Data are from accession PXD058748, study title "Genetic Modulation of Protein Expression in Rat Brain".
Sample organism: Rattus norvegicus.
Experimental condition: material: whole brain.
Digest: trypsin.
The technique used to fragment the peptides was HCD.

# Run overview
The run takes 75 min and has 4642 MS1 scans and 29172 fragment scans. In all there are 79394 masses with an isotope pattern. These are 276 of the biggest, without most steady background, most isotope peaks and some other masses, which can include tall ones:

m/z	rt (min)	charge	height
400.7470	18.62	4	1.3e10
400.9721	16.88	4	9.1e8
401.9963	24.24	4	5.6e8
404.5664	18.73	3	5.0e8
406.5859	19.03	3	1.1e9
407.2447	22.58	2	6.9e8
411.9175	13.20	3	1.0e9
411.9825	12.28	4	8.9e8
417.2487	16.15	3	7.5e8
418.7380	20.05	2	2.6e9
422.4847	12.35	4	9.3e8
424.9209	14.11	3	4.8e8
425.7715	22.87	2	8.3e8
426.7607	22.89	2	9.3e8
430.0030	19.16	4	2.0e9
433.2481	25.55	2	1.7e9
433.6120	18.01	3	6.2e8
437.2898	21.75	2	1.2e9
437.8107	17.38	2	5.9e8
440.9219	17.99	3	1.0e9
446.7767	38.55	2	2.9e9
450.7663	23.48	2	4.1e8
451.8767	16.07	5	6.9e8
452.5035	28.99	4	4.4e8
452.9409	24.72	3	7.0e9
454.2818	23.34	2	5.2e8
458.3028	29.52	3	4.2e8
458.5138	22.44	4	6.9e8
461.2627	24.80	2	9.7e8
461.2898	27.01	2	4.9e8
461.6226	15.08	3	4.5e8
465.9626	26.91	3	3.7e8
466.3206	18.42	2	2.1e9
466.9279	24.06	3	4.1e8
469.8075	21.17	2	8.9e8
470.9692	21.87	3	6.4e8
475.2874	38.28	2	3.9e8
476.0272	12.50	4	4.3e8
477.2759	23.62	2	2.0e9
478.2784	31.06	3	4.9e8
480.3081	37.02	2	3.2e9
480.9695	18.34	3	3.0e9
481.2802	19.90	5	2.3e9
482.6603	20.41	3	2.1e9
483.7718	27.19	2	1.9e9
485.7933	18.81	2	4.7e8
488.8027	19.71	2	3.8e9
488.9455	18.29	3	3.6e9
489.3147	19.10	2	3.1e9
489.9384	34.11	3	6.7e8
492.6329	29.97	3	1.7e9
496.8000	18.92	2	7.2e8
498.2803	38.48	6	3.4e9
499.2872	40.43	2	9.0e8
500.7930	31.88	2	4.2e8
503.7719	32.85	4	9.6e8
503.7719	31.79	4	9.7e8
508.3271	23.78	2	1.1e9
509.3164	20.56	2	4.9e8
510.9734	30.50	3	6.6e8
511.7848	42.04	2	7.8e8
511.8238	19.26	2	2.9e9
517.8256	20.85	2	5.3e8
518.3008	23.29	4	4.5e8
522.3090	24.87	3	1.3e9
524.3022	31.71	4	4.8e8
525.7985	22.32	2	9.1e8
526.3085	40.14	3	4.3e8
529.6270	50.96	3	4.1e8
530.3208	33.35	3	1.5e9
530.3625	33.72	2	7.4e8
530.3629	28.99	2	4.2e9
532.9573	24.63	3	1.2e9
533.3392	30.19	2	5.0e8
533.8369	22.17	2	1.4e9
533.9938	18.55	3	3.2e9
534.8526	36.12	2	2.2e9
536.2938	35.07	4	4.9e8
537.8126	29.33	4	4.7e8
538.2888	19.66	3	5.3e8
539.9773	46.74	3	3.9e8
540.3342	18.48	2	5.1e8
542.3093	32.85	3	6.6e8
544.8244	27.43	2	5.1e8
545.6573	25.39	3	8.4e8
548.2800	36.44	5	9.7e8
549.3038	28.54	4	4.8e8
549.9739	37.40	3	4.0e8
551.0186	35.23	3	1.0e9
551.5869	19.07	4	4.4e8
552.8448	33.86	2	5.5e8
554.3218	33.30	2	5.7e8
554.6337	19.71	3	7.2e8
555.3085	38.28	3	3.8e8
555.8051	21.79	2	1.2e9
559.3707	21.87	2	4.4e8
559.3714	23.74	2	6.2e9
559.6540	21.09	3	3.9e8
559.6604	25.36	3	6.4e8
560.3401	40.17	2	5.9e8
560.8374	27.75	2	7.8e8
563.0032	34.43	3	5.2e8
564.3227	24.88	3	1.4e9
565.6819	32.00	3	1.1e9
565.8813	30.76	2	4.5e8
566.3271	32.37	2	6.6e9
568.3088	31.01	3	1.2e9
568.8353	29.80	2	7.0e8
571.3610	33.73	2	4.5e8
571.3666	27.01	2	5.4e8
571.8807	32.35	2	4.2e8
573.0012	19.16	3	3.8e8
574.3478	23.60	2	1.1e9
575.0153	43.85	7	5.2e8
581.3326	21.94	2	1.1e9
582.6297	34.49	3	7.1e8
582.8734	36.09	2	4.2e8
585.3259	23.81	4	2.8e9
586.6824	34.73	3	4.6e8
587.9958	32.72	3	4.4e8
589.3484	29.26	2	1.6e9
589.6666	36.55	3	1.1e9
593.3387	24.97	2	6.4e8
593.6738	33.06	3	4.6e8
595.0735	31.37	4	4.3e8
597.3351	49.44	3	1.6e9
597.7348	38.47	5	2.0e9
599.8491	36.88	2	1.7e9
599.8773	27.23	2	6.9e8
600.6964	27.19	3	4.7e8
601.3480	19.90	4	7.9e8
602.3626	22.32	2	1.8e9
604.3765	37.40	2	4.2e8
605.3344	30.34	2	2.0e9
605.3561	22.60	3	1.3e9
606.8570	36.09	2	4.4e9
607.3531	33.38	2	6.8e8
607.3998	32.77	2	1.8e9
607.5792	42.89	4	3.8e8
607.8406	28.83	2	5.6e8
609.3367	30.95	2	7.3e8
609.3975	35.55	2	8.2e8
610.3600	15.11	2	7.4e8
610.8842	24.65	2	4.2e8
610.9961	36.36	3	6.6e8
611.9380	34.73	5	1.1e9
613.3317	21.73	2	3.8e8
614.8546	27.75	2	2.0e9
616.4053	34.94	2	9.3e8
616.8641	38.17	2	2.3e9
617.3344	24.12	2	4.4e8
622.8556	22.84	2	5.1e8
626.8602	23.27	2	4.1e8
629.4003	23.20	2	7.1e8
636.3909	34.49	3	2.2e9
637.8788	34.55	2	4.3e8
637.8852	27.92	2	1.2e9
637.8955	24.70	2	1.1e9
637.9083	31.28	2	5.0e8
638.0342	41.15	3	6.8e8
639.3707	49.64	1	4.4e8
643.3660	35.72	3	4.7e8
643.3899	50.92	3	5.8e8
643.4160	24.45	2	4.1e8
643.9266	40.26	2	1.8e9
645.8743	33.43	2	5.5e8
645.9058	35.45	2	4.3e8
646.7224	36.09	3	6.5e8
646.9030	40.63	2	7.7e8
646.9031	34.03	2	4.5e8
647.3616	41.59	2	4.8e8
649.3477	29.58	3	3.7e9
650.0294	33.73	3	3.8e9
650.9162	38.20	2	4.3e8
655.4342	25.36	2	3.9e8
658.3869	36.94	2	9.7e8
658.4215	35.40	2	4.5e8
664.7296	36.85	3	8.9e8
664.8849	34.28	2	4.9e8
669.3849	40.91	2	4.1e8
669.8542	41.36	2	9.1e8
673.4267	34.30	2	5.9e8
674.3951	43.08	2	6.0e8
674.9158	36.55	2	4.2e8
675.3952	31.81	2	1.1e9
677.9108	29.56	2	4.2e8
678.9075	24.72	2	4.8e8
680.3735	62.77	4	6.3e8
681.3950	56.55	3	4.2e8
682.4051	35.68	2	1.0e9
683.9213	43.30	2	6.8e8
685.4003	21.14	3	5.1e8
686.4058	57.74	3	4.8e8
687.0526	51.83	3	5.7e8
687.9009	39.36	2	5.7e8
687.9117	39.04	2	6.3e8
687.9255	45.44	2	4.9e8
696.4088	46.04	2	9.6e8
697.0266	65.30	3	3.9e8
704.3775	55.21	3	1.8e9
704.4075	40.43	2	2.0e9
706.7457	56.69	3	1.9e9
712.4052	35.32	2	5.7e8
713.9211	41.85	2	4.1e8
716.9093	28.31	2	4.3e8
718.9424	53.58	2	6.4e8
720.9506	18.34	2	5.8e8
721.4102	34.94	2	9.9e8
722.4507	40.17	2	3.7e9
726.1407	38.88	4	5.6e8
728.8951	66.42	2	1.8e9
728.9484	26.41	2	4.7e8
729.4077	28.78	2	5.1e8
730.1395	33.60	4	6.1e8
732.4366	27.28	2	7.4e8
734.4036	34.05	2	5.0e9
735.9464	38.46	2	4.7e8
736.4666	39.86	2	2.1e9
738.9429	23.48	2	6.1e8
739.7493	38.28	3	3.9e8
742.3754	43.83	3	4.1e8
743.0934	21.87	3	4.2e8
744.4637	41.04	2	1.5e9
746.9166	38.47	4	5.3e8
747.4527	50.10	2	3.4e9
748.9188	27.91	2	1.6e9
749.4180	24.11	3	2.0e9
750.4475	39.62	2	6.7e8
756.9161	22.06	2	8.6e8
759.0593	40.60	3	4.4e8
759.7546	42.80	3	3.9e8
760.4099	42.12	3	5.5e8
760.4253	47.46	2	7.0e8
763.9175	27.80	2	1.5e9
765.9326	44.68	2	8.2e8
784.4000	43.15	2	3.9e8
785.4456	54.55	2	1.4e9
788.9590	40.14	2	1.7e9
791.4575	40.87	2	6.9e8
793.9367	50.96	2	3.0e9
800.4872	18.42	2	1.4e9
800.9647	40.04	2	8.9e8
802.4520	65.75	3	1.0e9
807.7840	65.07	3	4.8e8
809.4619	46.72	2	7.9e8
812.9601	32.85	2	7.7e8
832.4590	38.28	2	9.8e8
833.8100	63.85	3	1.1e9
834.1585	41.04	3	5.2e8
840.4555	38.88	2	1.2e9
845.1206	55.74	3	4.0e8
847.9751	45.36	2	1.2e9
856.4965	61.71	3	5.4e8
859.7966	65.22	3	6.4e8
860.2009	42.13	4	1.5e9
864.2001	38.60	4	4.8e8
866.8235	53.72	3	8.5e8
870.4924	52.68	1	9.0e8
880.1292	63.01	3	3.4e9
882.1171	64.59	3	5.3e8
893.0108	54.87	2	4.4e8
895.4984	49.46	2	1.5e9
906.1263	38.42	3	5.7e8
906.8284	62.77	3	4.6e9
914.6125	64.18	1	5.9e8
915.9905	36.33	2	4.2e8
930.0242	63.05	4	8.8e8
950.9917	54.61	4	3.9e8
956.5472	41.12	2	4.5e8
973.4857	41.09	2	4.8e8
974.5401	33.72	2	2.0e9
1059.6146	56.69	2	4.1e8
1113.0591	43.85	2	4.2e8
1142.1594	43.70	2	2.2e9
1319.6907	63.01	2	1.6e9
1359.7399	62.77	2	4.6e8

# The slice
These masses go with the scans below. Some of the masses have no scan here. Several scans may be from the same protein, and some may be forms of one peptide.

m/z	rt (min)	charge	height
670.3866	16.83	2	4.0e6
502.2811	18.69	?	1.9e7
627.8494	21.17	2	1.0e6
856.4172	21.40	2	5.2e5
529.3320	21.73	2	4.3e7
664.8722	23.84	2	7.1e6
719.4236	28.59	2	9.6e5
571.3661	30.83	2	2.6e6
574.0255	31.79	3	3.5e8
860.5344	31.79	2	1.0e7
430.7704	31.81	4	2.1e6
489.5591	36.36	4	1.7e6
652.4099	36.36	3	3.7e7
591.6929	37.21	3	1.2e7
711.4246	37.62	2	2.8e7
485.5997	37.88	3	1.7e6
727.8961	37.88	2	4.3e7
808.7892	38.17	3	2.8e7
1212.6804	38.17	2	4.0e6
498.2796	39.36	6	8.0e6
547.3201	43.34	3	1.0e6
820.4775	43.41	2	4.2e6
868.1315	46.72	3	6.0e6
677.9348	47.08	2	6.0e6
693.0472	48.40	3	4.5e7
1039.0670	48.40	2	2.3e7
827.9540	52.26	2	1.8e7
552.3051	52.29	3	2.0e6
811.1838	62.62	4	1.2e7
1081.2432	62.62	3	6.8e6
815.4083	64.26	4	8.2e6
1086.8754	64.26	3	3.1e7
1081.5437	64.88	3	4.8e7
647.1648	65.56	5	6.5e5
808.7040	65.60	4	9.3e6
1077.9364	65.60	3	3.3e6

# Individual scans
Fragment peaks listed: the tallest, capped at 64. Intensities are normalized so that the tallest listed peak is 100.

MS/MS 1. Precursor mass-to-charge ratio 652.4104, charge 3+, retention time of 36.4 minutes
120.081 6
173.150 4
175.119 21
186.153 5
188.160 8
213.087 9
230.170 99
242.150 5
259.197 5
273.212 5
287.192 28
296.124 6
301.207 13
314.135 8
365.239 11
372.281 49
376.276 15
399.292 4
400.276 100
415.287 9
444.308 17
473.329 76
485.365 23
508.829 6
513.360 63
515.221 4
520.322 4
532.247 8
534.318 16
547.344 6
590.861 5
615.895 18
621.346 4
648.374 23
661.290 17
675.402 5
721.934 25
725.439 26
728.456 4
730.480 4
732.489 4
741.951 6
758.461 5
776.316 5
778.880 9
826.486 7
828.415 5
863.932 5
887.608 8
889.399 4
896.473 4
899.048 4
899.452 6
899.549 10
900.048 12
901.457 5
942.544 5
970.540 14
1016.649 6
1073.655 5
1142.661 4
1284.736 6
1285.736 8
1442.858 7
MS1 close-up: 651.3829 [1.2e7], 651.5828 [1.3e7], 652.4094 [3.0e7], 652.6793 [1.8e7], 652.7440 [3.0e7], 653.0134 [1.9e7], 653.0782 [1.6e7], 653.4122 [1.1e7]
Fragment assignments:
ion	m/z
y1	376.276
y2	473.329
y4	887.608
y4^2	444.308
y5	1016.649
y5^2	508.829
y7^2	615.895
y9	1442.858
y9^2	721.934
b1	287.192
b2	400.276
b3	513.360
b5	725.439
b6	826.486
b10^2	741.951
a1	259.197
a2	372.281
a3	485.365
internal PD	213.087
internal PDT-H2O	296.124
internal PDT	314.135
internal GK[TMT6plex]	415.287
cleaved tag	230.170
Best candidate: [TMT6plex]-GLIPDTLEGK[TMT6plex]PK[TMT6plex] [99%]

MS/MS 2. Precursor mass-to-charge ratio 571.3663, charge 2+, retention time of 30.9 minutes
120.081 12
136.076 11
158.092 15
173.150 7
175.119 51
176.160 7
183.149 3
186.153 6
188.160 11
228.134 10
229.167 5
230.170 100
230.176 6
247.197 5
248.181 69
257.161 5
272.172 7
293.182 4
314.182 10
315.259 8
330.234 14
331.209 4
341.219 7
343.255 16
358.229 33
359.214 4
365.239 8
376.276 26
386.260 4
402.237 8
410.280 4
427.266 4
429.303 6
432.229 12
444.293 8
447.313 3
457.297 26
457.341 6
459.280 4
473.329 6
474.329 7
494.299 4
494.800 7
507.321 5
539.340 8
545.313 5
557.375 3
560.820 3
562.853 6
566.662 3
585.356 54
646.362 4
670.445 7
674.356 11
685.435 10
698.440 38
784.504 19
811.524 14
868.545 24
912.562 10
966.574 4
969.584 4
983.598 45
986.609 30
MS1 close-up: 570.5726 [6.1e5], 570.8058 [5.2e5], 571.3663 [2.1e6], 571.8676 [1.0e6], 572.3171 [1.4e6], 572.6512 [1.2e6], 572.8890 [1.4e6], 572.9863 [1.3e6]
Fragment assignments:
ion	m/z
y1	175.119
y3	331.209
y4	444.293
y5	557.375
y6	685.435
y7	784.504
b1	358.229
b2	457.297
b3	585.356
b4	698.440
b5	811.524
b6	868.545
y1-NH3	158.092
y2-NH3	257.161
y3-NH3	314.182
y4-NH3	427.266
a1	330.234
a2	429.303
a4	670.445
precursor-NH3^2	562.853
internal VQL	341.219
cleaved tag	230.170
Best candidate: [TMT6plex]-QVQLLGVR [99%]

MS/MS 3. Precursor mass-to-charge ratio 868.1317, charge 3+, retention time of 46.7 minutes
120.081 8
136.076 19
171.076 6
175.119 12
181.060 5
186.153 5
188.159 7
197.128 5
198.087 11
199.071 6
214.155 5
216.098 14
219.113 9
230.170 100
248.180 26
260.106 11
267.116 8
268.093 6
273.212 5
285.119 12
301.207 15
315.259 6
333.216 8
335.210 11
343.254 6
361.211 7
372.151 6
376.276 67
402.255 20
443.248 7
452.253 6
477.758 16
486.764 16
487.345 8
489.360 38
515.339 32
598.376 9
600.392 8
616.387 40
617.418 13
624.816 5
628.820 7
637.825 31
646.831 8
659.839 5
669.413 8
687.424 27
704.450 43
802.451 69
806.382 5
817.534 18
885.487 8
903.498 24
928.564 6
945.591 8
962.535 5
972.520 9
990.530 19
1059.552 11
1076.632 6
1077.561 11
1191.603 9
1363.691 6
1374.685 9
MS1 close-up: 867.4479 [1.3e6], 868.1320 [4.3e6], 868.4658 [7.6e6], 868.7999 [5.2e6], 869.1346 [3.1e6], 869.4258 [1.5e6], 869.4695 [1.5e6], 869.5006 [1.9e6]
Fragment assignments:
ion	m/z
y1	376.276
y2	489.360
y3	617.418
y4	704.450
y5	817.534
y6	945.591
y7	1076.632
b1	301.207
b2	402.255
b3	515.339
b4	616.387
b5	687.424
b6	802.451
b7	903.498
b8	990.530
b9	1077.561
b10	1191.603
b12	1363.691
y3-NH3	600.392
y6-NH3	928.564
b4-H2O	598.376
b5-H2O	669.413
b7-H2O	885.487
b8-H2O	972.520
b9-H2O	1059.552
a1	273.212
a3	487.345
a8	962.535
internal NT-H2O	198.087
internal NT	216.098
internal MQ	260.106
immonium Y	136.076
cleaved tag	230.170
Best candidate: [TMT6plex]-ATLTADTSSNTAYMQLSQLK[TMT6plex] [99%]

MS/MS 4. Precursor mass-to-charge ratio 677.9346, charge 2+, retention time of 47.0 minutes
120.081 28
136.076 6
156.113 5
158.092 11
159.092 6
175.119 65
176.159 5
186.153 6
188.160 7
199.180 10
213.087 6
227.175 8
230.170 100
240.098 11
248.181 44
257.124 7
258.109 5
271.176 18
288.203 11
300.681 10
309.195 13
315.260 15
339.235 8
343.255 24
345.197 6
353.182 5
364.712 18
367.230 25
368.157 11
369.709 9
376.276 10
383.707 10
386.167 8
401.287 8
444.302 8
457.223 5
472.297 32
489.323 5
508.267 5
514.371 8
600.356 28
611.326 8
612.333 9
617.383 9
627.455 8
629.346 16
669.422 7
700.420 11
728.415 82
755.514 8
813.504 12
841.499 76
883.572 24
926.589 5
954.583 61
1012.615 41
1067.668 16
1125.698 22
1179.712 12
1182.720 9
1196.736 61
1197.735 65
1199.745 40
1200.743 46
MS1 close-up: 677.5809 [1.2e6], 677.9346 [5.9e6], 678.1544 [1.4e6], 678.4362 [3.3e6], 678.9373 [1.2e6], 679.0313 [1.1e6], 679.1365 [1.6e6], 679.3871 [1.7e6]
Fragment assignments:
ion	m/z
y1	175.119
y2	288.203
y3	401.287
y4	514.371
y5	627.455
y6	755.514
y7	883.572
y8	1012.615
b1	343.255
b2	472.297
b3	600.356
b4	728.415
b5	841.499
b6	954.583
b7	1067.668
y1-NH3	158.092
y2-NH3	271.176
a1	315.260
a2	444.302
a4	700.420
a5	813.504
a6	926.589
precursor-NH3^2	669.422
internal LL-CO	199.180
internal LL	227.175
internal EQ-H2O	240.098
internal QQ	257.124
internal EQ	258.109
internal EQQ-H2O	368.157
internal EQQ	386.167
cleaved tag	230.170
Best candidate: [TMT6plex]-LEQQLLILR [99%]

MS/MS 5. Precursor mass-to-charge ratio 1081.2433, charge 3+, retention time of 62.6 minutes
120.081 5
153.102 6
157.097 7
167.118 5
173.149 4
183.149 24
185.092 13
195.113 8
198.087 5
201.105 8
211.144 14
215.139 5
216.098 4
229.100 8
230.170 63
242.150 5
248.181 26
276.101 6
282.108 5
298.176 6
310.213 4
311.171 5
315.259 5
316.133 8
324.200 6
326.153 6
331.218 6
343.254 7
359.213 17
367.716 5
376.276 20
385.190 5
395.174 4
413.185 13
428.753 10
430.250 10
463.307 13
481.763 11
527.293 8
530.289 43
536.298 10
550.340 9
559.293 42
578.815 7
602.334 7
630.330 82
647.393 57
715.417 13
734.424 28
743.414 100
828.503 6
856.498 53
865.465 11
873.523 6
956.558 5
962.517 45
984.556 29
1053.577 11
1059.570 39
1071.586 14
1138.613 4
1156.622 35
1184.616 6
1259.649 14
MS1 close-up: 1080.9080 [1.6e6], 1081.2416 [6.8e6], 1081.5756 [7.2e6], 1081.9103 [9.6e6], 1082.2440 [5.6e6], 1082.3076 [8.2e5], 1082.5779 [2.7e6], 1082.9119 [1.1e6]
Fragment assignments:
ion	m/z
y1	376.276
y2	463.307
y3	550.340
y4	647.393
y4^2	324.200
y5	734.424
y5^2	367.716
y6	865.465
y7	962.517
y7^2	481.763
y8	1059.570
y8^2	530.289
y9	1156.622
y9^2	578.815
b1	359.213
b2	430.250
b3	559.293
b4	630.330
b5	743.414
b6	856.498
b7	984.556
b8	1071.586
b10	1259.649
y9-H2O	1138.613
b8-H2O	1053.577
b9-H2O	1184.616
a1	331.218
a4	602.334
a5	715.417
a6	828.503
a7	956.558
internal SP-CO	157.097
internal PP-CO	167.118
internal PI-CO	183.149
internal SP	185.092
internal PP	195.113
internal QS-H2O	198.087
internal PM-CO	201.105
internal PI	211.144
internal LT	215.139
internal QS	216.098
internal PM	229.100
internal LQ	242.150
internal SMG	276.101
internal SPI	298.176
internal PIV	310.213
internal PMS	316.133
internal PPM	326.153
internal PPMS	413.185
cleaved tag	230.170
Best candidate: [TMT6plex]-EAEALLQSMGLTTDSPIVPPPMSPSSK[TMT6plex] [99%]

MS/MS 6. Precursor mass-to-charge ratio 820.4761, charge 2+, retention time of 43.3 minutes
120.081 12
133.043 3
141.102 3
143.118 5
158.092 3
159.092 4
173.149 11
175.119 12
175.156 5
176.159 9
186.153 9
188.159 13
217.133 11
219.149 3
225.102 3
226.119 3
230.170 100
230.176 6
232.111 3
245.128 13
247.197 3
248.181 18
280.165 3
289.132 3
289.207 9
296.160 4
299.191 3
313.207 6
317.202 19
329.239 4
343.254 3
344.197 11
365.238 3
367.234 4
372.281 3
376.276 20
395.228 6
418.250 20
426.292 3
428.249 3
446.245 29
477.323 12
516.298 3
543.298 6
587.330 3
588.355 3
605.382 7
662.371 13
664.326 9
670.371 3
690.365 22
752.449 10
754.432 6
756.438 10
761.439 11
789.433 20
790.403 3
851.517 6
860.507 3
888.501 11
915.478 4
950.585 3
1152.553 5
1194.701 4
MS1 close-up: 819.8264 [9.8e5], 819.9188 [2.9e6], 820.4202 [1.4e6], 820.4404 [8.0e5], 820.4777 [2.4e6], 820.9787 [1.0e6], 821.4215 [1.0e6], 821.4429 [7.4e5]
Fragment assignments:
ion	m/z
y1	376.276
y2	477.323
y3	605.382
y4	752.449
y5	851.517
y6	950.585
y8	1194.701
b1	317.202
b2	446.245
b3	543.298
b4	690.365
b5	789.433
b6	888.501
y3-NH3	588.355
a1	289.207
a2	418.250
a4	662.371
a5	761.439
a6	860.507
internal PFV	344.197
immonium F	120.081
cleaved tag	230.170
Best candidate: [TMT6plex]-SEPFVVFQTK[TMT6plex] [99%]

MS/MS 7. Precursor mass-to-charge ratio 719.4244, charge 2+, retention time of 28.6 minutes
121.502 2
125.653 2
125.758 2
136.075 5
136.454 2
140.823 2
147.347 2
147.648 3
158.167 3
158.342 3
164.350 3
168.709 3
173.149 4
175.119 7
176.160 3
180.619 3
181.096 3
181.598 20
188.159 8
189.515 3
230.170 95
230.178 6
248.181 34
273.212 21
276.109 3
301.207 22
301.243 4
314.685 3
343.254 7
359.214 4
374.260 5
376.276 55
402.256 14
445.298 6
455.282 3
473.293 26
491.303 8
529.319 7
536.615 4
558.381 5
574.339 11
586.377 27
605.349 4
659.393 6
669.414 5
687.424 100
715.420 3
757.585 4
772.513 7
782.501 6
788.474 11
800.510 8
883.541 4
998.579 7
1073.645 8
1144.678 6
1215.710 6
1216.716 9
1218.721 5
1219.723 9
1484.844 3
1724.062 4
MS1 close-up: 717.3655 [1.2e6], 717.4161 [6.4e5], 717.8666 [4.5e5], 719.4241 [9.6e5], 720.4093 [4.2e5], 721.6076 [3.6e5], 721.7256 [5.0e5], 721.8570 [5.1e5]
Fragment assignments:
ion	m/z
y1	376.276
y2	491.303
b1	301.207
b2	402.256
b3	473.293
b4	586.377
b5	687.424
b6	800.510
y3-CH4SO	574.339
y5-CH4SO	788.474
y8-CH4SO	1073.645
b3-H2O	455.282
b5-H2O	669.414
b6-H2O	782.501
b7-CH4SO	883.541
b8-CH4SO	998.579
a1	273.212
a2	374.260
a3	445.298
a4	558.381
a6	772.513
cleaved tag	230.170
Best candidate: [TMT6plex]-ATALTIM[Oxidation]DK[TMT6plex] [99%]

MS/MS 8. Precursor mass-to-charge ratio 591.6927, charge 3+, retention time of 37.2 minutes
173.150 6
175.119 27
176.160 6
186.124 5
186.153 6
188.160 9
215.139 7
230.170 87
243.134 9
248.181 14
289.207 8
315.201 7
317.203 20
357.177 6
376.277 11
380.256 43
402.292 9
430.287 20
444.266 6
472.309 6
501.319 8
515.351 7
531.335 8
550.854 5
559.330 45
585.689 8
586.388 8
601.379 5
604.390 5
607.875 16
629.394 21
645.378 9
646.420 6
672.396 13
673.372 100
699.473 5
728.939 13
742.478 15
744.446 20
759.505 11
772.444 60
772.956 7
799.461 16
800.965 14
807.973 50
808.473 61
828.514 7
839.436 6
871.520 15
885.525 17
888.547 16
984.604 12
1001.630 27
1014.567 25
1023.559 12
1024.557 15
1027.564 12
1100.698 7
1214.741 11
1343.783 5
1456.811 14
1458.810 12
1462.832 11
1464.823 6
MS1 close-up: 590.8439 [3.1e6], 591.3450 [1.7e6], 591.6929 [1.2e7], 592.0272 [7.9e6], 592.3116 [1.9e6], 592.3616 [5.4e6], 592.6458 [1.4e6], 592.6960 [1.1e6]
Fragment assignments:
ion	m/z
y1	175.119
y3	646.420
y4	759.505
y4^2	380.256
y5	888.547
y6	1001.630
y6^2	501.319
y7	1100.698
y7^2	550.854
y8	1214.741
y8^2	607.875
y9	1343.783
y9^2	672.396
y10^2	728.939
b1	317.203
b2	430.287
b3	559.330
b4	673.372
b5	772.444
b6	885.525
b7	1014.567
y2-NH3	515.351
y3-NH3	629.394
y3-NH3^2	315.201
y4-NH3	742.478
y5-NH3	871.520
y6-NH3	984.604
a1	289.207
a2	402.292
a3	531.335
a4	645.378
a5	744.446
precursor-H2O^3	585.689
internal LE-CO	215.139
internal LE	243.134
internal LEN	357.177
internal NK[TMT6plex]	472.309
cleaved tag	230.170
Best candidate: [TMT6plex]-SLENVLEINK[TMT6plex]R [99%]

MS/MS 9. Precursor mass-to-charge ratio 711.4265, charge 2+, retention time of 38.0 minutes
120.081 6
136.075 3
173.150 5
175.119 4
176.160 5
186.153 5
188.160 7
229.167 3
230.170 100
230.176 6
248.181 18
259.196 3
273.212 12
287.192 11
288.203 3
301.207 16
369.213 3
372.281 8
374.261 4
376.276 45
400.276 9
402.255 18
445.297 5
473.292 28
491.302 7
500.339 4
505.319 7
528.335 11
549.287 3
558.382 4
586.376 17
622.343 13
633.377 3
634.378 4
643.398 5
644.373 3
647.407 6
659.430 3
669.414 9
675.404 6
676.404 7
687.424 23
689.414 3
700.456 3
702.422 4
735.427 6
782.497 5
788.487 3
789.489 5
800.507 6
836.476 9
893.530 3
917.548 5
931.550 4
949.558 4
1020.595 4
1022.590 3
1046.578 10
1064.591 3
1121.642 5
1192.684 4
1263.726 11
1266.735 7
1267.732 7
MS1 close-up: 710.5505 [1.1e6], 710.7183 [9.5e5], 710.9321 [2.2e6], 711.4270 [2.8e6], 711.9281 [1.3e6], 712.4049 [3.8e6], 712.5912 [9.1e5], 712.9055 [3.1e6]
Compared with scan 7, this peptide measures about 16.00 Da lighter. Shared peaks include that scan's b1, b2, b3, b4, b5, b6, y1 and y2.
Fragment assignments:
ion	m/z
y1	376.276
y2	491.302
y3	622.343
y4	735.427
y5	836.476
y6	949.558
y7	1020.595
y8	1121.642
b1	301.207
b2	402.255
b3	473.292
b4	586.376
b5	687.424
b6	800.507
b7	931.550
b8	1046.578
b5-H2O	669.414
b6-H2O	782.497
a1	273.212
a2	374.261
a3	445.297
a4	558.382
a5	659.430
precursor-H2O^2	702.422
cleaved tag	230.170
Best candidate: [TMT6plex]-ATALTIMDK[TMT6plex] [99%]
Probable second peptide in the scan: [TMT6plex]-GIQFLQEK[TMT6plex], charge 2, m/z 710.93; its peaks: b2 400.276, y2 505.319, b3 528.335, y3 633.377, b4 675.404, b5 788.487, y5 893.530

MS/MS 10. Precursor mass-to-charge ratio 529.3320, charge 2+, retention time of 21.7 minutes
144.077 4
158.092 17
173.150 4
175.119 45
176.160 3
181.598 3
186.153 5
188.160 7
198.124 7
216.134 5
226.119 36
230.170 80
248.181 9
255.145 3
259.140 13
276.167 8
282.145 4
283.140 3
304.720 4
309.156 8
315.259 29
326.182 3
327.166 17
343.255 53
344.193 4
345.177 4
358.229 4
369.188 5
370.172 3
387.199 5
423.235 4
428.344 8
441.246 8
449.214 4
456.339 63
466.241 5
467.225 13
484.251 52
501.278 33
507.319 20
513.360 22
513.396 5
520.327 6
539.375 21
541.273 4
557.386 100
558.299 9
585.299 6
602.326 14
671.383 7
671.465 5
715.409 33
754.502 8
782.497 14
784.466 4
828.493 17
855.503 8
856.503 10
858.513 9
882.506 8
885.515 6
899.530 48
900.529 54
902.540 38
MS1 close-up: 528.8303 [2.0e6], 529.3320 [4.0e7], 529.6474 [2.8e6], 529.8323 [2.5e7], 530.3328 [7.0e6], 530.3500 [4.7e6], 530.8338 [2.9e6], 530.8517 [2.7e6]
Fragment assignments:
ion	m/z
y1	175.119
y2	276.167
y4	501.278
y5	602.326
y6	715.409
b1	343.255
b2	456.339
b3	557.386
b5	782.497
y1-NH3	158.092
y2-NH3	259.140
y3-NH3	387.199
y4-NH3	484.251
y5-NH3	585.299
b3-H2O	539.375
a1	315.259
a2	428.344
a5	754.502
precursor-H2O^2	520.327
internal PQ-CO	198.124
internal PQ	226.119
internal TPQ-H2O	309.156
internal TPQ	327.166
cleaved tag	230.170
Best candidate: [TMT6plex]-LLTPQTR [95%]

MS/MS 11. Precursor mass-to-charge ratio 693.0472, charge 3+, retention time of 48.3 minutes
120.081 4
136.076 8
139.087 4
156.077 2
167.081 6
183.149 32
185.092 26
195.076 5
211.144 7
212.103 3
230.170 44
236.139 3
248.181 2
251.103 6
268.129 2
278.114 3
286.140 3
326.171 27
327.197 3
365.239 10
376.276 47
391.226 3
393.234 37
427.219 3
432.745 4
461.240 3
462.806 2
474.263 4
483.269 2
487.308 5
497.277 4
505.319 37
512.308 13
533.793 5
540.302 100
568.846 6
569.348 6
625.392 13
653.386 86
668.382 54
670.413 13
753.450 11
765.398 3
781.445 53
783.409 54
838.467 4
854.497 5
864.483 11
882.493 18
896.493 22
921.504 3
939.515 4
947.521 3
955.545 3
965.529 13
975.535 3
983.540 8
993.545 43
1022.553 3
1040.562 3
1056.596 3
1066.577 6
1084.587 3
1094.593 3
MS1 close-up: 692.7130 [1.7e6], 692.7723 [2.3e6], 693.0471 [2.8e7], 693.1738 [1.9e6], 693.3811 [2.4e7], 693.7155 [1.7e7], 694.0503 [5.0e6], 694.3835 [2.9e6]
Fragment assignments:
ion	m/z
y1	376.276
y2	505.319
y3	668.382
y4	783.409
y5	896.493
y6	993.545
y6^2	497.277
y7	1094.593
b1	393.234
b2	540.302
b3	653.386
b4	781.445
b5	882.493
b6	983.540
b7	1084.587
y2-H2O	487.308
y4-H2O	765.398
y6-H2O	975.535
b5-H2O	864.483
b6-H2O	965.529
b7-H2O	1066.577
a1	365.239
a2	512.308
a3	625.392
a4	753.450
a5	854.497
a6	955.545
a7	1056.596
internal PL-CO	183.149
internal PL	211.144
internal PLD	326.171
internal TPLD	427.219
immonium F	120.081
immonium Y	136.076
cleaved tag	230.170
Best candidate: [TMT6plex]-YFLQTTTPLDYEK[TMT6plex] [99%]

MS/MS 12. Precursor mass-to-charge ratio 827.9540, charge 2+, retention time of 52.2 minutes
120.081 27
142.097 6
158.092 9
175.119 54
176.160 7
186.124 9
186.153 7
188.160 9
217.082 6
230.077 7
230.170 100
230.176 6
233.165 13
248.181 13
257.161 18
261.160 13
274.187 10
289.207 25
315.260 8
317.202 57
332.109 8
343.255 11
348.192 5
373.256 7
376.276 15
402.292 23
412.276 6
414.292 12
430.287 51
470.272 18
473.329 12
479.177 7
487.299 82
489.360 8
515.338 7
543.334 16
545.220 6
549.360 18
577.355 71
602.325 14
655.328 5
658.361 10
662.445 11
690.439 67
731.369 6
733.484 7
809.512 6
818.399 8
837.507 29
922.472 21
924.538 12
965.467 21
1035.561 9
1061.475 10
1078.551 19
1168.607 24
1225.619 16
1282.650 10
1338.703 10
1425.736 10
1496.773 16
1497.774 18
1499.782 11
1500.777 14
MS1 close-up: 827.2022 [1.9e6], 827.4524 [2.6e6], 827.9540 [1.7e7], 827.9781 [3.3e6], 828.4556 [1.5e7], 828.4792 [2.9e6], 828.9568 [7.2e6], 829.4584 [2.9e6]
Fragment assignments:
ion	m/z
y1	175.119
y2	274.187
y3	373.256
y4	487.299
y5	602.325
y6	731.369
y7	818.399
y8	965.467
y9	1078.551
y10	1225.619
y11	1338.703
b1	317.202
b2	430.287
b3	577.355
b4	690.439
b5	837.507
b6	924.538
b8	1168.607
b9	1282.650
y1-NH3	158.092
y2-NH3	257.161
y4-NH3	470.272
b2-H2O	412.276
a1	289.207
a2	402.292
a3	549.360
a4	662.445
a5	809.512
internal SE	217.082
internal DN	230.077
internal LF-CO	233.165
internal LF	261.160
internal SED	332.109
internal LFS	348.192
internal FSED	479.177
immonium F	120.081
cleaved tag	230.170
Best candidate: [TMT6plex]-SLFLFSEDNVVR [99%]

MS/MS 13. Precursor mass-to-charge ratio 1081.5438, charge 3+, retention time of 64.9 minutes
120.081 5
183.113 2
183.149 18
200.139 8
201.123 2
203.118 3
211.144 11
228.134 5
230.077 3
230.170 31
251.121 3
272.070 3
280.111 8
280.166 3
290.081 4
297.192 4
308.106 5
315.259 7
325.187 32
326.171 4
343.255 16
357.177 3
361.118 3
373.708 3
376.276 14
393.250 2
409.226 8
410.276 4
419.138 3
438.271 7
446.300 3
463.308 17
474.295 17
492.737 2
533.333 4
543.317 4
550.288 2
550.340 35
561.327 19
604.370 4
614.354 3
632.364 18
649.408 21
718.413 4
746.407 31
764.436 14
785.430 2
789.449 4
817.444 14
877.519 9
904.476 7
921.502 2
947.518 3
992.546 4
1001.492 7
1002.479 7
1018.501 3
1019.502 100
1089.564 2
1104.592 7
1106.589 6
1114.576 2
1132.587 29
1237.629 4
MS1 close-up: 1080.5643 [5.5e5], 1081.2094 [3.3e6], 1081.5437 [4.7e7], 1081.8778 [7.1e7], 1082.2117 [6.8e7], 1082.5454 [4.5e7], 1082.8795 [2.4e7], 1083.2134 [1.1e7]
Fragment assignments:
ion	m/z
y1	376.276
y2	463.308
y3	550.340
y4	649.408
y5	764.436
y6	877.519
y7	992.546
y8	1106.589
y9	1237.629
b1	343.255
b2	474.295
b3	561.327
b4	632.364
b5	746.407
b6	817.444
b7	904.476
b8	1019.502
b9	1132.587
y8-NH3	1089.564
b3-H2O	543.317
b4-H2O	614.354
b8-H2O	1001.492
b8-NH3	1002.479
b9-H2O	1114.576
a1	315.259
a2	446.300
a3	533.333
a4	604.370
a5	718.413
a6	789.449
a9	1104.592
internal LP-CO	183.149
internal LN-CO	200.139
internal LP	211.144
internal LN	228.134
internal ND	230.077
internal EC[Carbamidomethyl]-H2O	272.070
internal C[Carbamidomethyl]F-CO	280.111
internal EC[Carbamidomethyl]	290.081
internal C[Carbamidomethyl]F	308.106
internal PLN	325.187
internal DLP	326.171
internal NIE	357.177
internal MND	361.118
internal LPLN	438.271
immonium F	120.081
cleaved tag	230.170
Best candidate: [TMT6plex]-LMSANASDLPLNIEC[Carbamidomethyl]FMNDLDVSSK[TMT6plex] [99%]

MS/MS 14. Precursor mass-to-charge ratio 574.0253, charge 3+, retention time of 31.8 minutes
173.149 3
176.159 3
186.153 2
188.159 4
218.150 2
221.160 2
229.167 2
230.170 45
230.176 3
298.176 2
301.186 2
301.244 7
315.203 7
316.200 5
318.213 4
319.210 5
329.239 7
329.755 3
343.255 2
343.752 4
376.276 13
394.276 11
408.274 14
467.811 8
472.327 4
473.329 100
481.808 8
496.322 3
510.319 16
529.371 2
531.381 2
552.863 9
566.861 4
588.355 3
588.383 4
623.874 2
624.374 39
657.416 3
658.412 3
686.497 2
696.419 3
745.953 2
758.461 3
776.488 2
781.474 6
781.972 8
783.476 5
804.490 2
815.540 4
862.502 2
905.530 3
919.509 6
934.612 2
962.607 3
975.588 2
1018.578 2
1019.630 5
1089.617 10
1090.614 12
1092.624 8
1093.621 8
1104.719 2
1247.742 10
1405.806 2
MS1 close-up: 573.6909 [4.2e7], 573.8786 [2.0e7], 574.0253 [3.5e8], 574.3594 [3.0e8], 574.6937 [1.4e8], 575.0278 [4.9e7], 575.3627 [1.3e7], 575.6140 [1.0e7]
Fragment assignments:
ion	m/z
y1	376.276
y2	473.329
y3	588.355
y5	758.461
y6	905.530
y8^2	696.419
b1	329.239
b2	686.497
b2^2	343.752
b3	815.540
b3^2	408.274
b4	962.607
b4^2	481.808
b5	1019.630
b5^2	510.319
b6^2	566.861
b7	1247.742
b7^2	624.374
a1	301.244
a4	934.612
cleaved tag	230.170
Best candidate: [TMT6plex]-VK[TMT6plex]EFGIDPK[TMT6plex] [99%]

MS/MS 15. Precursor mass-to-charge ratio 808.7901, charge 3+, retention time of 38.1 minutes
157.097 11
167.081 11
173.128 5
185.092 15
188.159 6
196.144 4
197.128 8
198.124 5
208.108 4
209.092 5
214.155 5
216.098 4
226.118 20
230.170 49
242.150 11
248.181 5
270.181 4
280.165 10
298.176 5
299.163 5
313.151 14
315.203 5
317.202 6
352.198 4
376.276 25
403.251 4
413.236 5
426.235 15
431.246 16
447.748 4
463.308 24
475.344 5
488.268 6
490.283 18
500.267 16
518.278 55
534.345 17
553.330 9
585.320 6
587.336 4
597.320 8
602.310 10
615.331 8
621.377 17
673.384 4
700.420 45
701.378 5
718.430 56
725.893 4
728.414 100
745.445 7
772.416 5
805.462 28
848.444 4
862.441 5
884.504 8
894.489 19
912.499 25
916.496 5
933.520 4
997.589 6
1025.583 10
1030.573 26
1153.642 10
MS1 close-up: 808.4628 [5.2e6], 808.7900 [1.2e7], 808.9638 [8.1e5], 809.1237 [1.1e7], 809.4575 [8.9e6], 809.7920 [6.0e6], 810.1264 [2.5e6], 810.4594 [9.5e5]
Fragment assignments:
ion	m/z
y1	376.276
y2	463.308
y3	534.345
y4	621.377
y5	718.430
y6	805.462
y7	933.520
y8	1030.573
b1	317.202
b2	431.246
b3	518.278
b4	615.331
b5	728.414
b7	912.499
b8	1025.583
b9	1153.642
y5-H2O	700.420
y7-NH3	916.496
b2-H2O	413.236
b3-H2O	500.267
b4-H2O	597.320
b7-H2O	894.489
a2	403.251
a3	490.283
a4	587.336
a7	884.504
a8	997.589
internal SP-CO	157.097
internal SP-H2O	167.081
internal SP	185.092
internal QP-CO	198.124
internal IQ-CO	214.155
internal QS	216.098
internal QP	226.118
internal IQ	242.150
internal SPL-H2O	280.165
internal SPL	298.176
internal PQS	313.151
internal PSIQ	426.235
cleaved tag	230.170
Best candidate: [TMT6plex]-SNSPLPSIQLQPQSPSASK[TMT6plex] [99%]

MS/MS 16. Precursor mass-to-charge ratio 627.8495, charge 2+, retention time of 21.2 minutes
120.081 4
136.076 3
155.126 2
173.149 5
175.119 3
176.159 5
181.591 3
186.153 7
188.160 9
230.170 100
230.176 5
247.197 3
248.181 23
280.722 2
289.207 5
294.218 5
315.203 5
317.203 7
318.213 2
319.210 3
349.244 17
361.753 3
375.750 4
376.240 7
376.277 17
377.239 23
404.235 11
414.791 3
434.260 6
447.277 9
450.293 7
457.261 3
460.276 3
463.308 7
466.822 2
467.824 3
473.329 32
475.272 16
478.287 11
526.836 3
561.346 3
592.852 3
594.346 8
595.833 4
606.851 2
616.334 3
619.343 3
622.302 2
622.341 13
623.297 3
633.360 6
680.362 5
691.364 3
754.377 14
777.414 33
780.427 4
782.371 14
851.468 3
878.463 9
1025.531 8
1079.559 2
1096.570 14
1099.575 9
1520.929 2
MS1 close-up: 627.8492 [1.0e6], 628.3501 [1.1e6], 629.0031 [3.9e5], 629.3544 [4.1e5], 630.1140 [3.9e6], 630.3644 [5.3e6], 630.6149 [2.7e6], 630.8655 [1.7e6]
Fragment assignments:
ion	m/z
y1	376.277
y2	473.329
y3	633.360
y4	780.427
y5	851.468
b1	317.203
b2	404.235
b3	475.272
b4	622.341
b5	782.371
y3-NH3	616.334
b3-H2O	457.261
a1	289.207
a2	376.240
a3	447.277
a4	594.346
a5	754.377
precursor-NH3^2	619.343
immonium F	120.081
cleaved tag	230.170
Best candidate: [TMT6plex]-SSAFC[Carbamidomethyl]PK[TMT6plex] [99%]

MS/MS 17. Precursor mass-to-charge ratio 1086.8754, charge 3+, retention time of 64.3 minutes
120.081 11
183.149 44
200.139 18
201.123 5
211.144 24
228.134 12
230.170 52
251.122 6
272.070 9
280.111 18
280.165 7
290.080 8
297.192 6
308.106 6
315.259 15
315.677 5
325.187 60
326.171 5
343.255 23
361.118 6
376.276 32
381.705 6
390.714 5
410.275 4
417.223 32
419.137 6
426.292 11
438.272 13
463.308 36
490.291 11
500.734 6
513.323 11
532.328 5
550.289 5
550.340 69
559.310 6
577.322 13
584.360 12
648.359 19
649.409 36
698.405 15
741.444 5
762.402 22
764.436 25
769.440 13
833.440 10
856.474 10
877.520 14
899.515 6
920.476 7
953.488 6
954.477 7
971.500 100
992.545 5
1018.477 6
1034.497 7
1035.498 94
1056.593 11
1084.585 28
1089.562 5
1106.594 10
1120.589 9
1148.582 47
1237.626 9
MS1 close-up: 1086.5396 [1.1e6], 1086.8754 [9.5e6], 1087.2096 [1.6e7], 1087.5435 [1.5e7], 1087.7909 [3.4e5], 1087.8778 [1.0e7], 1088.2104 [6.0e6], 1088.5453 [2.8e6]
Compared with scan 13, the neutral mass is about 15.99 Da heavier. Shared peaks include scan 13's y2, y3, y4, y5, y6, y7, y8 and y9. Moved by the same mass: scan 13's b2 to 490.291, b3 to 577.322, b4 to 648.359, b5 to 762.402, b6 to 833.440.
Fragment assignments:
ion	m/z
y1	376.276
y2	463.308
y3	550.340
y4	649.409
y5	764.436
y6	877.520
y7	992.545
y8	1106.594
y9	1237.626
b1	343.255
b2	490.291
b3	577.322
b4	648.359
b5	762.402
b6	833.440
b7	920.476
b8	1035.498
b9	1148.582
y3-H2O	532.328
y8-NH3	1089.562
b2-CH4SO	426.292
b3-CH4SO	513.323
b3-H2O	559.310
b4-CH4SO	584.360
b5-CH4SO	698.405
b6-CH4SO	769.440
b7-CH4SO	856.474
b8-CH4SO	971.500
b8-NH3	1018.477
b9-CH4SO	1084.585
a1	315.259
a9	1120.589
internal LP-CO	183.149
internal LN-CO	200.139
internal LP	211.144
internal LN	228.134
internal EC[Carbamidomethyl]-H2O	272.070
internal C[Carbamidomethyl]F-CO	280.111
internal EC[Carbamidomethyl]	290.080
internal C[Carbamidomethyl]F	308.106
internal PLN	325.187
internal DLP	326.171
internal MND	361.118
internal LPLN	438.272
immonium F	120.081
cleaved tag	230.170
Best candidate: [TMT6plex]-LM[Oxidation]SANASDLPLNIEC[Carbamidomethyl]FMNDLDVSSK[TMT6plex] [99%]

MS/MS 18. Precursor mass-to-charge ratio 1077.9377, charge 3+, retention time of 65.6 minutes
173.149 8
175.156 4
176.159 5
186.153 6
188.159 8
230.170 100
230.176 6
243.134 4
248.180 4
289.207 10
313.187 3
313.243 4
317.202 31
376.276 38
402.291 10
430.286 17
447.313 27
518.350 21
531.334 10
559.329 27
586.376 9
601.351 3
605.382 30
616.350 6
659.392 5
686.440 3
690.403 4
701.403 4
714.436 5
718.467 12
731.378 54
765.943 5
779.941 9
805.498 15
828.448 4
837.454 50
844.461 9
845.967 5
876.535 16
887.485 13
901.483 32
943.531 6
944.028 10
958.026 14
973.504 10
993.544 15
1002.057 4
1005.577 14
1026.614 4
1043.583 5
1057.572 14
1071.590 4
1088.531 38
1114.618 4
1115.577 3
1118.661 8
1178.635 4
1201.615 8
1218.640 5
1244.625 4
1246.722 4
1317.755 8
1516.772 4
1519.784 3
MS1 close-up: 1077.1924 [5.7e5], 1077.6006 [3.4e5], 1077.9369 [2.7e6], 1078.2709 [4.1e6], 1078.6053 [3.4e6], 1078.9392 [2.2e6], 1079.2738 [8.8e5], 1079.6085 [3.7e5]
Fragment assignments:
ion	m/z
y1	376.276
y2	447.313
y3	518.350
y4	605.382
y5	718.467
y6	805.498
y7	876.535
y8	1005.577
y9	1118.661
y10	1246.722
y11	1317.755
b1	317.202
b2	430.286
b3	559.329
b4	616.350
b5	731.378
b6	844.461
b7	973.504
b8	1088.531
b9	1201.615
b10^2	779.941
b11^2	837.454
b12^2	901.483
b13^2	958.026
b14^2	993.544
b15^2	1057.572
b17^2	1178.635
b11-H2O^2	828.448
a1	289.207
a2	402.291
a3	531.334
internal LE	243.134
internal QIA	313.187
internal DLK[TMT6plex]	586.376
internal K[TMT6plex]DQ	601.351
internal DLK[TMT6plex]D	701.403
internal LK[TMT6plex]DQ	714.436
cleaved tag	230.170
Best candidate: [TMT6plex]-SLEGDLEDLK[TMT6plex]DQIAQLEASLSAAK[TMT6plex] [99%]

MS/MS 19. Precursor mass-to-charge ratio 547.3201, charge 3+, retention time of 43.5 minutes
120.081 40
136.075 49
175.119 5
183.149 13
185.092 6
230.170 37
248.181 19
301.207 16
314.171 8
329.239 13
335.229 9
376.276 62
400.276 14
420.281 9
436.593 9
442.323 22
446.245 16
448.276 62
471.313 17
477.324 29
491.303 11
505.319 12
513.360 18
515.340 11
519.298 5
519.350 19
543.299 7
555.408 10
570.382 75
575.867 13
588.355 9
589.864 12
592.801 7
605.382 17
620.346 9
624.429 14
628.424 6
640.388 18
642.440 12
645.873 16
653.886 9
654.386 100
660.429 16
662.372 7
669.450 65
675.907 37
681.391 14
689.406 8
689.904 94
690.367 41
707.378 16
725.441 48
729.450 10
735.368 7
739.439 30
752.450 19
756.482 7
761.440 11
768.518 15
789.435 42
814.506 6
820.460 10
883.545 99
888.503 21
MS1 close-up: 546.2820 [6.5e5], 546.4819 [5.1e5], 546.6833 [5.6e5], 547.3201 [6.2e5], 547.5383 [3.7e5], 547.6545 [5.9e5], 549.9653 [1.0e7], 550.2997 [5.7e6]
The same neutral mass as scan 6, at another charge and at about the same time. Recurring here: scan 6's b3, b4, b5, b6, y1, y2, y3 and y4.
Fragment assignments:
ion	m/z
y1	376.276
y2	477.324
y3	605.382
y4	752.450
b2	446.245
b3	543.299
b4	690.367
b5	789.435
b6	888.503
y3-NH3	588.355
a4	662.372
a5	761.440
immonium F	120.081
cleaved tag	230.170
Best candidate: [TMT6plex]-SEPFVVFQTK[TMT6plex] [99%]

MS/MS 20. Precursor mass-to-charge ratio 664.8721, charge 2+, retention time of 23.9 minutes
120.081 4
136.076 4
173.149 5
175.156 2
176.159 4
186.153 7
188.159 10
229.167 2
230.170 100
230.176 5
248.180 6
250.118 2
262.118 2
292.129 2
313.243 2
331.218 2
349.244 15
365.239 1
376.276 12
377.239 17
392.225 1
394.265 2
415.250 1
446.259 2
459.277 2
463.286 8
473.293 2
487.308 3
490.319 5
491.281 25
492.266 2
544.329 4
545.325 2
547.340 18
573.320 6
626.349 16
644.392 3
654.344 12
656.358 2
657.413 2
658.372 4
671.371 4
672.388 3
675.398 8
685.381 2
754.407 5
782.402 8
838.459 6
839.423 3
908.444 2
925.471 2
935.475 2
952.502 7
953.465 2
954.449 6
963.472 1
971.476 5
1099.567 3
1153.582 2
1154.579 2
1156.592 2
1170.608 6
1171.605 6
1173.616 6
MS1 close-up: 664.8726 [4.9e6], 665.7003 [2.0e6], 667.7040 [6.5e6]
Fragment assignments:
ion	m/z
y1	376.276
y2	490.319
y3	547.340
y4	675.398
y5	838.459
y6	952.502
b1	377.239
b2	491.281
b3	654.344
b4	782.402
b5	839.423
b6	953.465
y2-NH3	473.293
y4-NH3	658.372
a1	349.244
a2	463.286
a3	626.349
a4	754.407
a6	925.471
precursor-NH3^2	656.358
internal YQ	292.129
immonium F	120.081
immonium Y	136.076
cleaved tag	230.170
Best candidate: [TMT6plex]-FNYQGNK[TMT6plex] [99%]

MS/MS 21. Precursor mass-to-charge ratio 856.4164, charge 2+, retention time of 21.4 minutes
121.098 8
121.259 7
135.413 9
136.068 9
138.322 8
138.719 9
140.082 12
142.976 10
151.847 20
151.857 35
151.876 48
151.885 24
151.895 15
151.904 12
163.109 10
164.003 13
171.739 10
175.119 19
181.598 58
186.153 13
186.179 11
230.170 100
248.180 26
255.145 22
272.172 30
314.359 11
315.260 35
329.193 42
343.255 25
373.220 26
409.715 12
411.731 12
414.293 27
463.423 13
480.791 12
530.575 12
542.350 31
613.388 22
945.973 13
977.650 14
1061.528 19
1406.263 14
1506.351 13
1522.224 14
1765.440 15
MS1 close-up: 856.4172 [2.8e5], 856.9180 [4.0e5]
Fragment assignments:
ion	m/z
y1	175.119
y2	272.172
y3	373.220
b1	343.255
b2	414.293
b3	542.350
b4	613.388
b8	1061.528
y2-NH3	255.145
a1	315.260
cleaved tag	230.170
Best candidate: [TMT6plex]-LAQASC[Carbamidomethyl]SNYDTPR [99%]

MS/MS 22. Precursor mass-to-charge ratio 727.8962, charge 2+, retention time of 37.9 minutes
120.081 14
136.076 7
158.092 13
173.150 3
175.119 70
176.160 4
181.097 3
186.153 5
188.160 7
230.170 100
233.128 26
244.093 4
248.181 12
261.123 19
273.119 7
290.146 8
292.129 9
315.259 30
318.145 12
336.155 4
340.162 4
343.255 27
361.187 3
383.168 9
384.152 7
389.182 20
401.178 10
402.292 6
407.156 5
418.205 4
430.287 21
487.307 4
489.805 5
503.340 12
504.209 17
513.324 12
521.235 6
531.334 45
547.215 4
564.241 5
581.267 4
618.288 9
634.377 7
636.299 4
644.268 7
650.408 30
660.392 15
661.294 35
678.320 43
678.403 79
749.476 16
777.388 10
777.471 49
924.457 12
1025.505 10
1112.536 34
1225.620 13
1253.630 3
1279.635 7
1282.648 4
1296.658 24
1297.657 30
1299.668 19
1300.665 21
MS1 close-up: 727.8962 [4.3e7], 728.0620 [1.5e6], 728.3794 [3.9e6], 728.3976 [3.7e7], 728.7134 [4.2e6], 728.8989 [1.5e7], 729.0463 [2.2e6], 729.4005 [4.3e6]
Fragment assignments:
ion	m/z
y1	175.119
y2	290.146
y3	418.205
y4	581.267
y5	678.320
y6	777.388
y7	924.457
y8	1025.505
y9	1112.536
b1	343.255
b2	430.287
b3	531.334
b4	678.403
b5	777.471
y1-NH3	158.092
y2-NH3	273.119
y3-NH3	401.178
y4-NH3	564.241
y5-NH3	661.294
b3-H2O	513.324
b4-H2O	660.392
a1	315.259
a2	402.292
a3	503.340
a4	650.408
a5	749.476
internal PY-CO	233.128
internal QD	244.093
internal PY	261.123
internal YQ	292.129
internal STF-H2O	318.145
internal STF	336.155
internal PYQ	389.182
internal YQD	407.156
internal PYQD	504.209
immonium F	120.081
immonium Y	136.076
cleaved tag	230.170
Best candidate: [TMT6plex]-LSTFVPYQDR [99%]

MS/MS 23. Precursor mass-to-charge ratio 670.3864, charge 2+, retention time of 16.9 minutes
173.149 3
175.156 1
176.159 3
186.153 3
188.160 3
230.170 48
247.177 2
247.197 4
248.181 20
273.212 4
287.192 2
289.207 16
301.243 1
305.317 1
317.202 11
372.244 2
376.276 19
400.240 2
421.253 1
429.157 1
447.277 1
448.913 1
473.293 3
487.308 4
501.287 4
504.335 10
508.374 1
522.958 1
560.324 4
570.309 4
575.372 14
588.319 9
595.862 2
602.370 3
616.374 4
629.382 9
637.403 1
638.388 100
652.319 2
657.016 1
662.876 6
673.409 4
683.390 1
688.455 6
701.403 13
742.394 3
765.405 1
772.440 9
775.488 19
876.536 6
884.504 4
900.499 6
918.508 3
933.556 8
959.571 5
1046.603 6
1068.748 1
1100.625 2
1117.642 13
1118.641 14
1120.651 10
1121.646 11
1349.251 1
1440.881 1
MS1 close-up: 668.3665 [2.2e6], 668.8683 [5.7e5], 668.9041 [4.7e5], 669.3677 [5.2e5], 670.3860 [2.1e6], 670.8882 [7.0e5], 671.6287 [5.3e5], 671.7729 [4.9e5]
Fragment assignments:
ion	m/z
y1	376.276
y2	504.335
y3	575.372
y4	688.455
y5	775.488
y6	876.536
b1	317.202
b4	652.319
b5	765.405
y2-NH3	487.308
y7-CH4SO	959.571
b2-CH4SO	400.240
b3-CH4SO	501.287
b4-CH4SO	588.319
b5-CH4SO	701.403
b6-CH4SO	772.440
b7-CH4SO	900.499
a1	289.207
precursor-CH4SO^2	638.388
cleaved tag	230.170
Best candidate: [TMT6plex]-SM[Oxidation]TSLAQK[TMT6plex] [99%]

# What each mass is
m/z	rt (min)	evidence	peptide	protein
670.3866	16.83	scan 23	[TMT6plex]-SM[Oxidation]TSLAQK[TMT6plex]	Dmxl1
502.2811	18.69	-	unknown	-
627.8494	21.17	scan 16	[TMT6plex]-SSAFC[Carbamidomethyl]PK[TMT6plex]	Slc44a1
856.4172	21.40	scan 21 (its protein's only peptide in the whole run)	[TMT6plex]-LAQASC[Carbamidomethyl]SNYDTPR	Shisa7 (rests on one peptide)
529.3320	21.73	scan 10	[TMT6plex]-LLTPQTR	Pcdh1
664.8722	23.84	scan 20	[TMT6plex]-FNYQGNK[TMT6plex]	Dmxl1
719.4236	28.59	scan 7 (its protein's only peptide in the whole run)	[TMT6plex]-ATALTIM[Oxidation]DK[TMT6plex]	Lrp1b (rests on one peptide)
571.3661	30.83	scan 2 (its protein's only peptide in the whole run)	[TMT6plex]-QVQLLGVR	Smug1 (rests on one peptide)
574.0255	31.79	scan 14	[TMT6plex]-VK[TMT6plex]EFGIDPK[TMT6plex]	Gpi
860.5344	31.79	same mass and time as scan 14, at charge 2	[TMT6plex]-VK[TMT6plex]EFGIDPK[TMT6plex]	Gpi
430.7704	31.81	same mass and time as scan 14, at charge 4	[TMT6plex]-VK[TMT6plex]EFGIDPK[TMT6plex]	Gpi
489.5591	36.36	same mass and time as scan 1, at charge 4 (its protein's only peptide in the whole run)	[TMT6plex]-GLIPDTLEGK[TMT6plex]PK[TMT6plex]	Srr (rests on one peptide)
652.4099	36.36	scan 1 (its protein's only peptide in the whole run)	[TMT6plex]-GLIPDTLEGK[TMT6plex]PK[TMT6plex]	Srr (rests on one peptide)
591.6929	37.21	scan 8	[TMT6plex]-SLENVLEINK[TMT6plex]R	Dlg4
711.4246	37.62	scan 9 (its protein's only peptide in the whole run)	[TMT6plex]-ATALTIMDK[TMT6plex]	Lrp1b (rests on one peptide)
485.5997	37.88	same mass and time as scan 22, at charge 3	[TMT6plex]-LSTFVPYQDR	Pcdh1
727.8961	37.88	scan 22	[TMT6plex]-LSTFVPYQDR	Pcdh1
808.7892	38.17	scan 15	[TMT6plex]-SNSPLPSIQLQPQSPSASK[TMT6plex]	Pcdh1
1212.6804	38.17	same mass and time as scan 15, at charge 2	[TMT6plex]-SNSPLPSIQLQPQSPSASK[TMT6plex]	Pcdh1
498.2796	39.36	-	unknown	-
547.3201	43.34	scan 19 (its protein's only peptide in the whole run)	[TMT6plex]-SEPFVVFQTK[TMT6plex]	Tmem132e (rests on one peptide)
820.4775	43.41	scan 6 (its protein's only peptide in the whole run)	[TMT6plex]-SEPFVVFQTK[TMT6plex]	Tmem132e (rests on one peptide)
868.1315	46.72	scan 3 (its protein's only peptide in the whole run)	[TMT6plex]-ATLTADTSSNTAYMQLSQLK[TMT6plex]	RCG21088 (A6KDI4) (rests on one peptide)
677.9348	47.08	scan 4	[TMT6plex]-LEQQLLILR	Hdac5
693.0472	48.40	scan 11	[TMT6plex]-YFLQTTTPLDYEK[TMT6plex]	Pcdh1
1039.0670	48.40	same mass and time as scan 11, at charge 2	[TMT6plex]-YFLQTTTPLDYEK[TMT6plex]	Pcdh1
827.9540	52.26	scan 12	[TMT6plex]-SLFLFSEDNVVR	Cacna1a
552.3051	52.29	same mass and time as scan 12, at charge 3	[TMT6plex]-SLFLFSEDNVVR	Cacna1a
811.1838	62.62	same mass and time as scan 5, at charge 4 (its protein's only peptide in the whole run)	[TMT6plex]-EAEALLQSMGLTTDSPIVPPPMSPSSK[TMT6plex]	Dync1i2 (or a close relative) (rests on one peptide)
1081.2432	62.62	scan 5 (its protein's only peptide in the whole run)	[TMT6plex]-EAEALLQSMGLTTDSPIVPPPMSPSSK[TMT6plex]	Dync1i2 (or a close relative) (rests on one peptide)
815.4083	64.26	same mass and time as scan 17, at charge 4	[TMT6plex]-LM[Oxidation]SANASDLPLNIEC[Carbamidomethyl]FMNDLDVSSK[TMT6plex]	Hspa4l
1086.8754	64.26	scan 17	[TMT6plex]-LM[Oxidation]SANASDLPLNIEC[Carbamidomethyl]FMNDLDVSSK[TMT6plex]	Hspa4l
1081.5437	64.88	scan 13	[TMT6plex]-LMSANASDLPLNIEC[Carbamidomethyl]FMNDLDVSSK[TMT6plex]	Hspa4l
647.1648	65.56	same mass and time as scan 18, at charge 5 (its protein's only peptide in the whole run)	[TMT6plex]-SLEGDLEDLK[TMT6plex]DQIAQLEASLSAAK[TMT6plex]	Lmnb1 (rests on one peptide)
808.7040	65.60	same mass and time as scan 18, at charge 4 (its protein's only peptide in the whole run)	[TMT6plex]-SLEGDLEDLK[TMT6plex]DQIAQLEASLSAAK[TMT6plex]	Lmnb1 (rests on one peptide)
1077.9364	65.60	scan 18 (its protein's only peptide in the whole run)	[TMT6plex]-SLEGDLEDLK[TMT6plex]DQIAQLEASLSAAK[TMT6plex]	Lmnb1 (rests on one peptide)

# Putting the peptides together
- Scans 10, 11, 15 and 22: 4 peptides of Protocadherin 1 (Pcdh1, A0A8I5XVV3). These scans cover residues 449-461, 718-724, 964-982 and 1145-1154 of its 1231 residues.
- Scans 20 and 23: 2 peptides of DmX-like protein 1 (Dmxl1, A0A8I5ZU67). These scans cover residues 1285-1292 and 2832-2838 of its 3064 residues.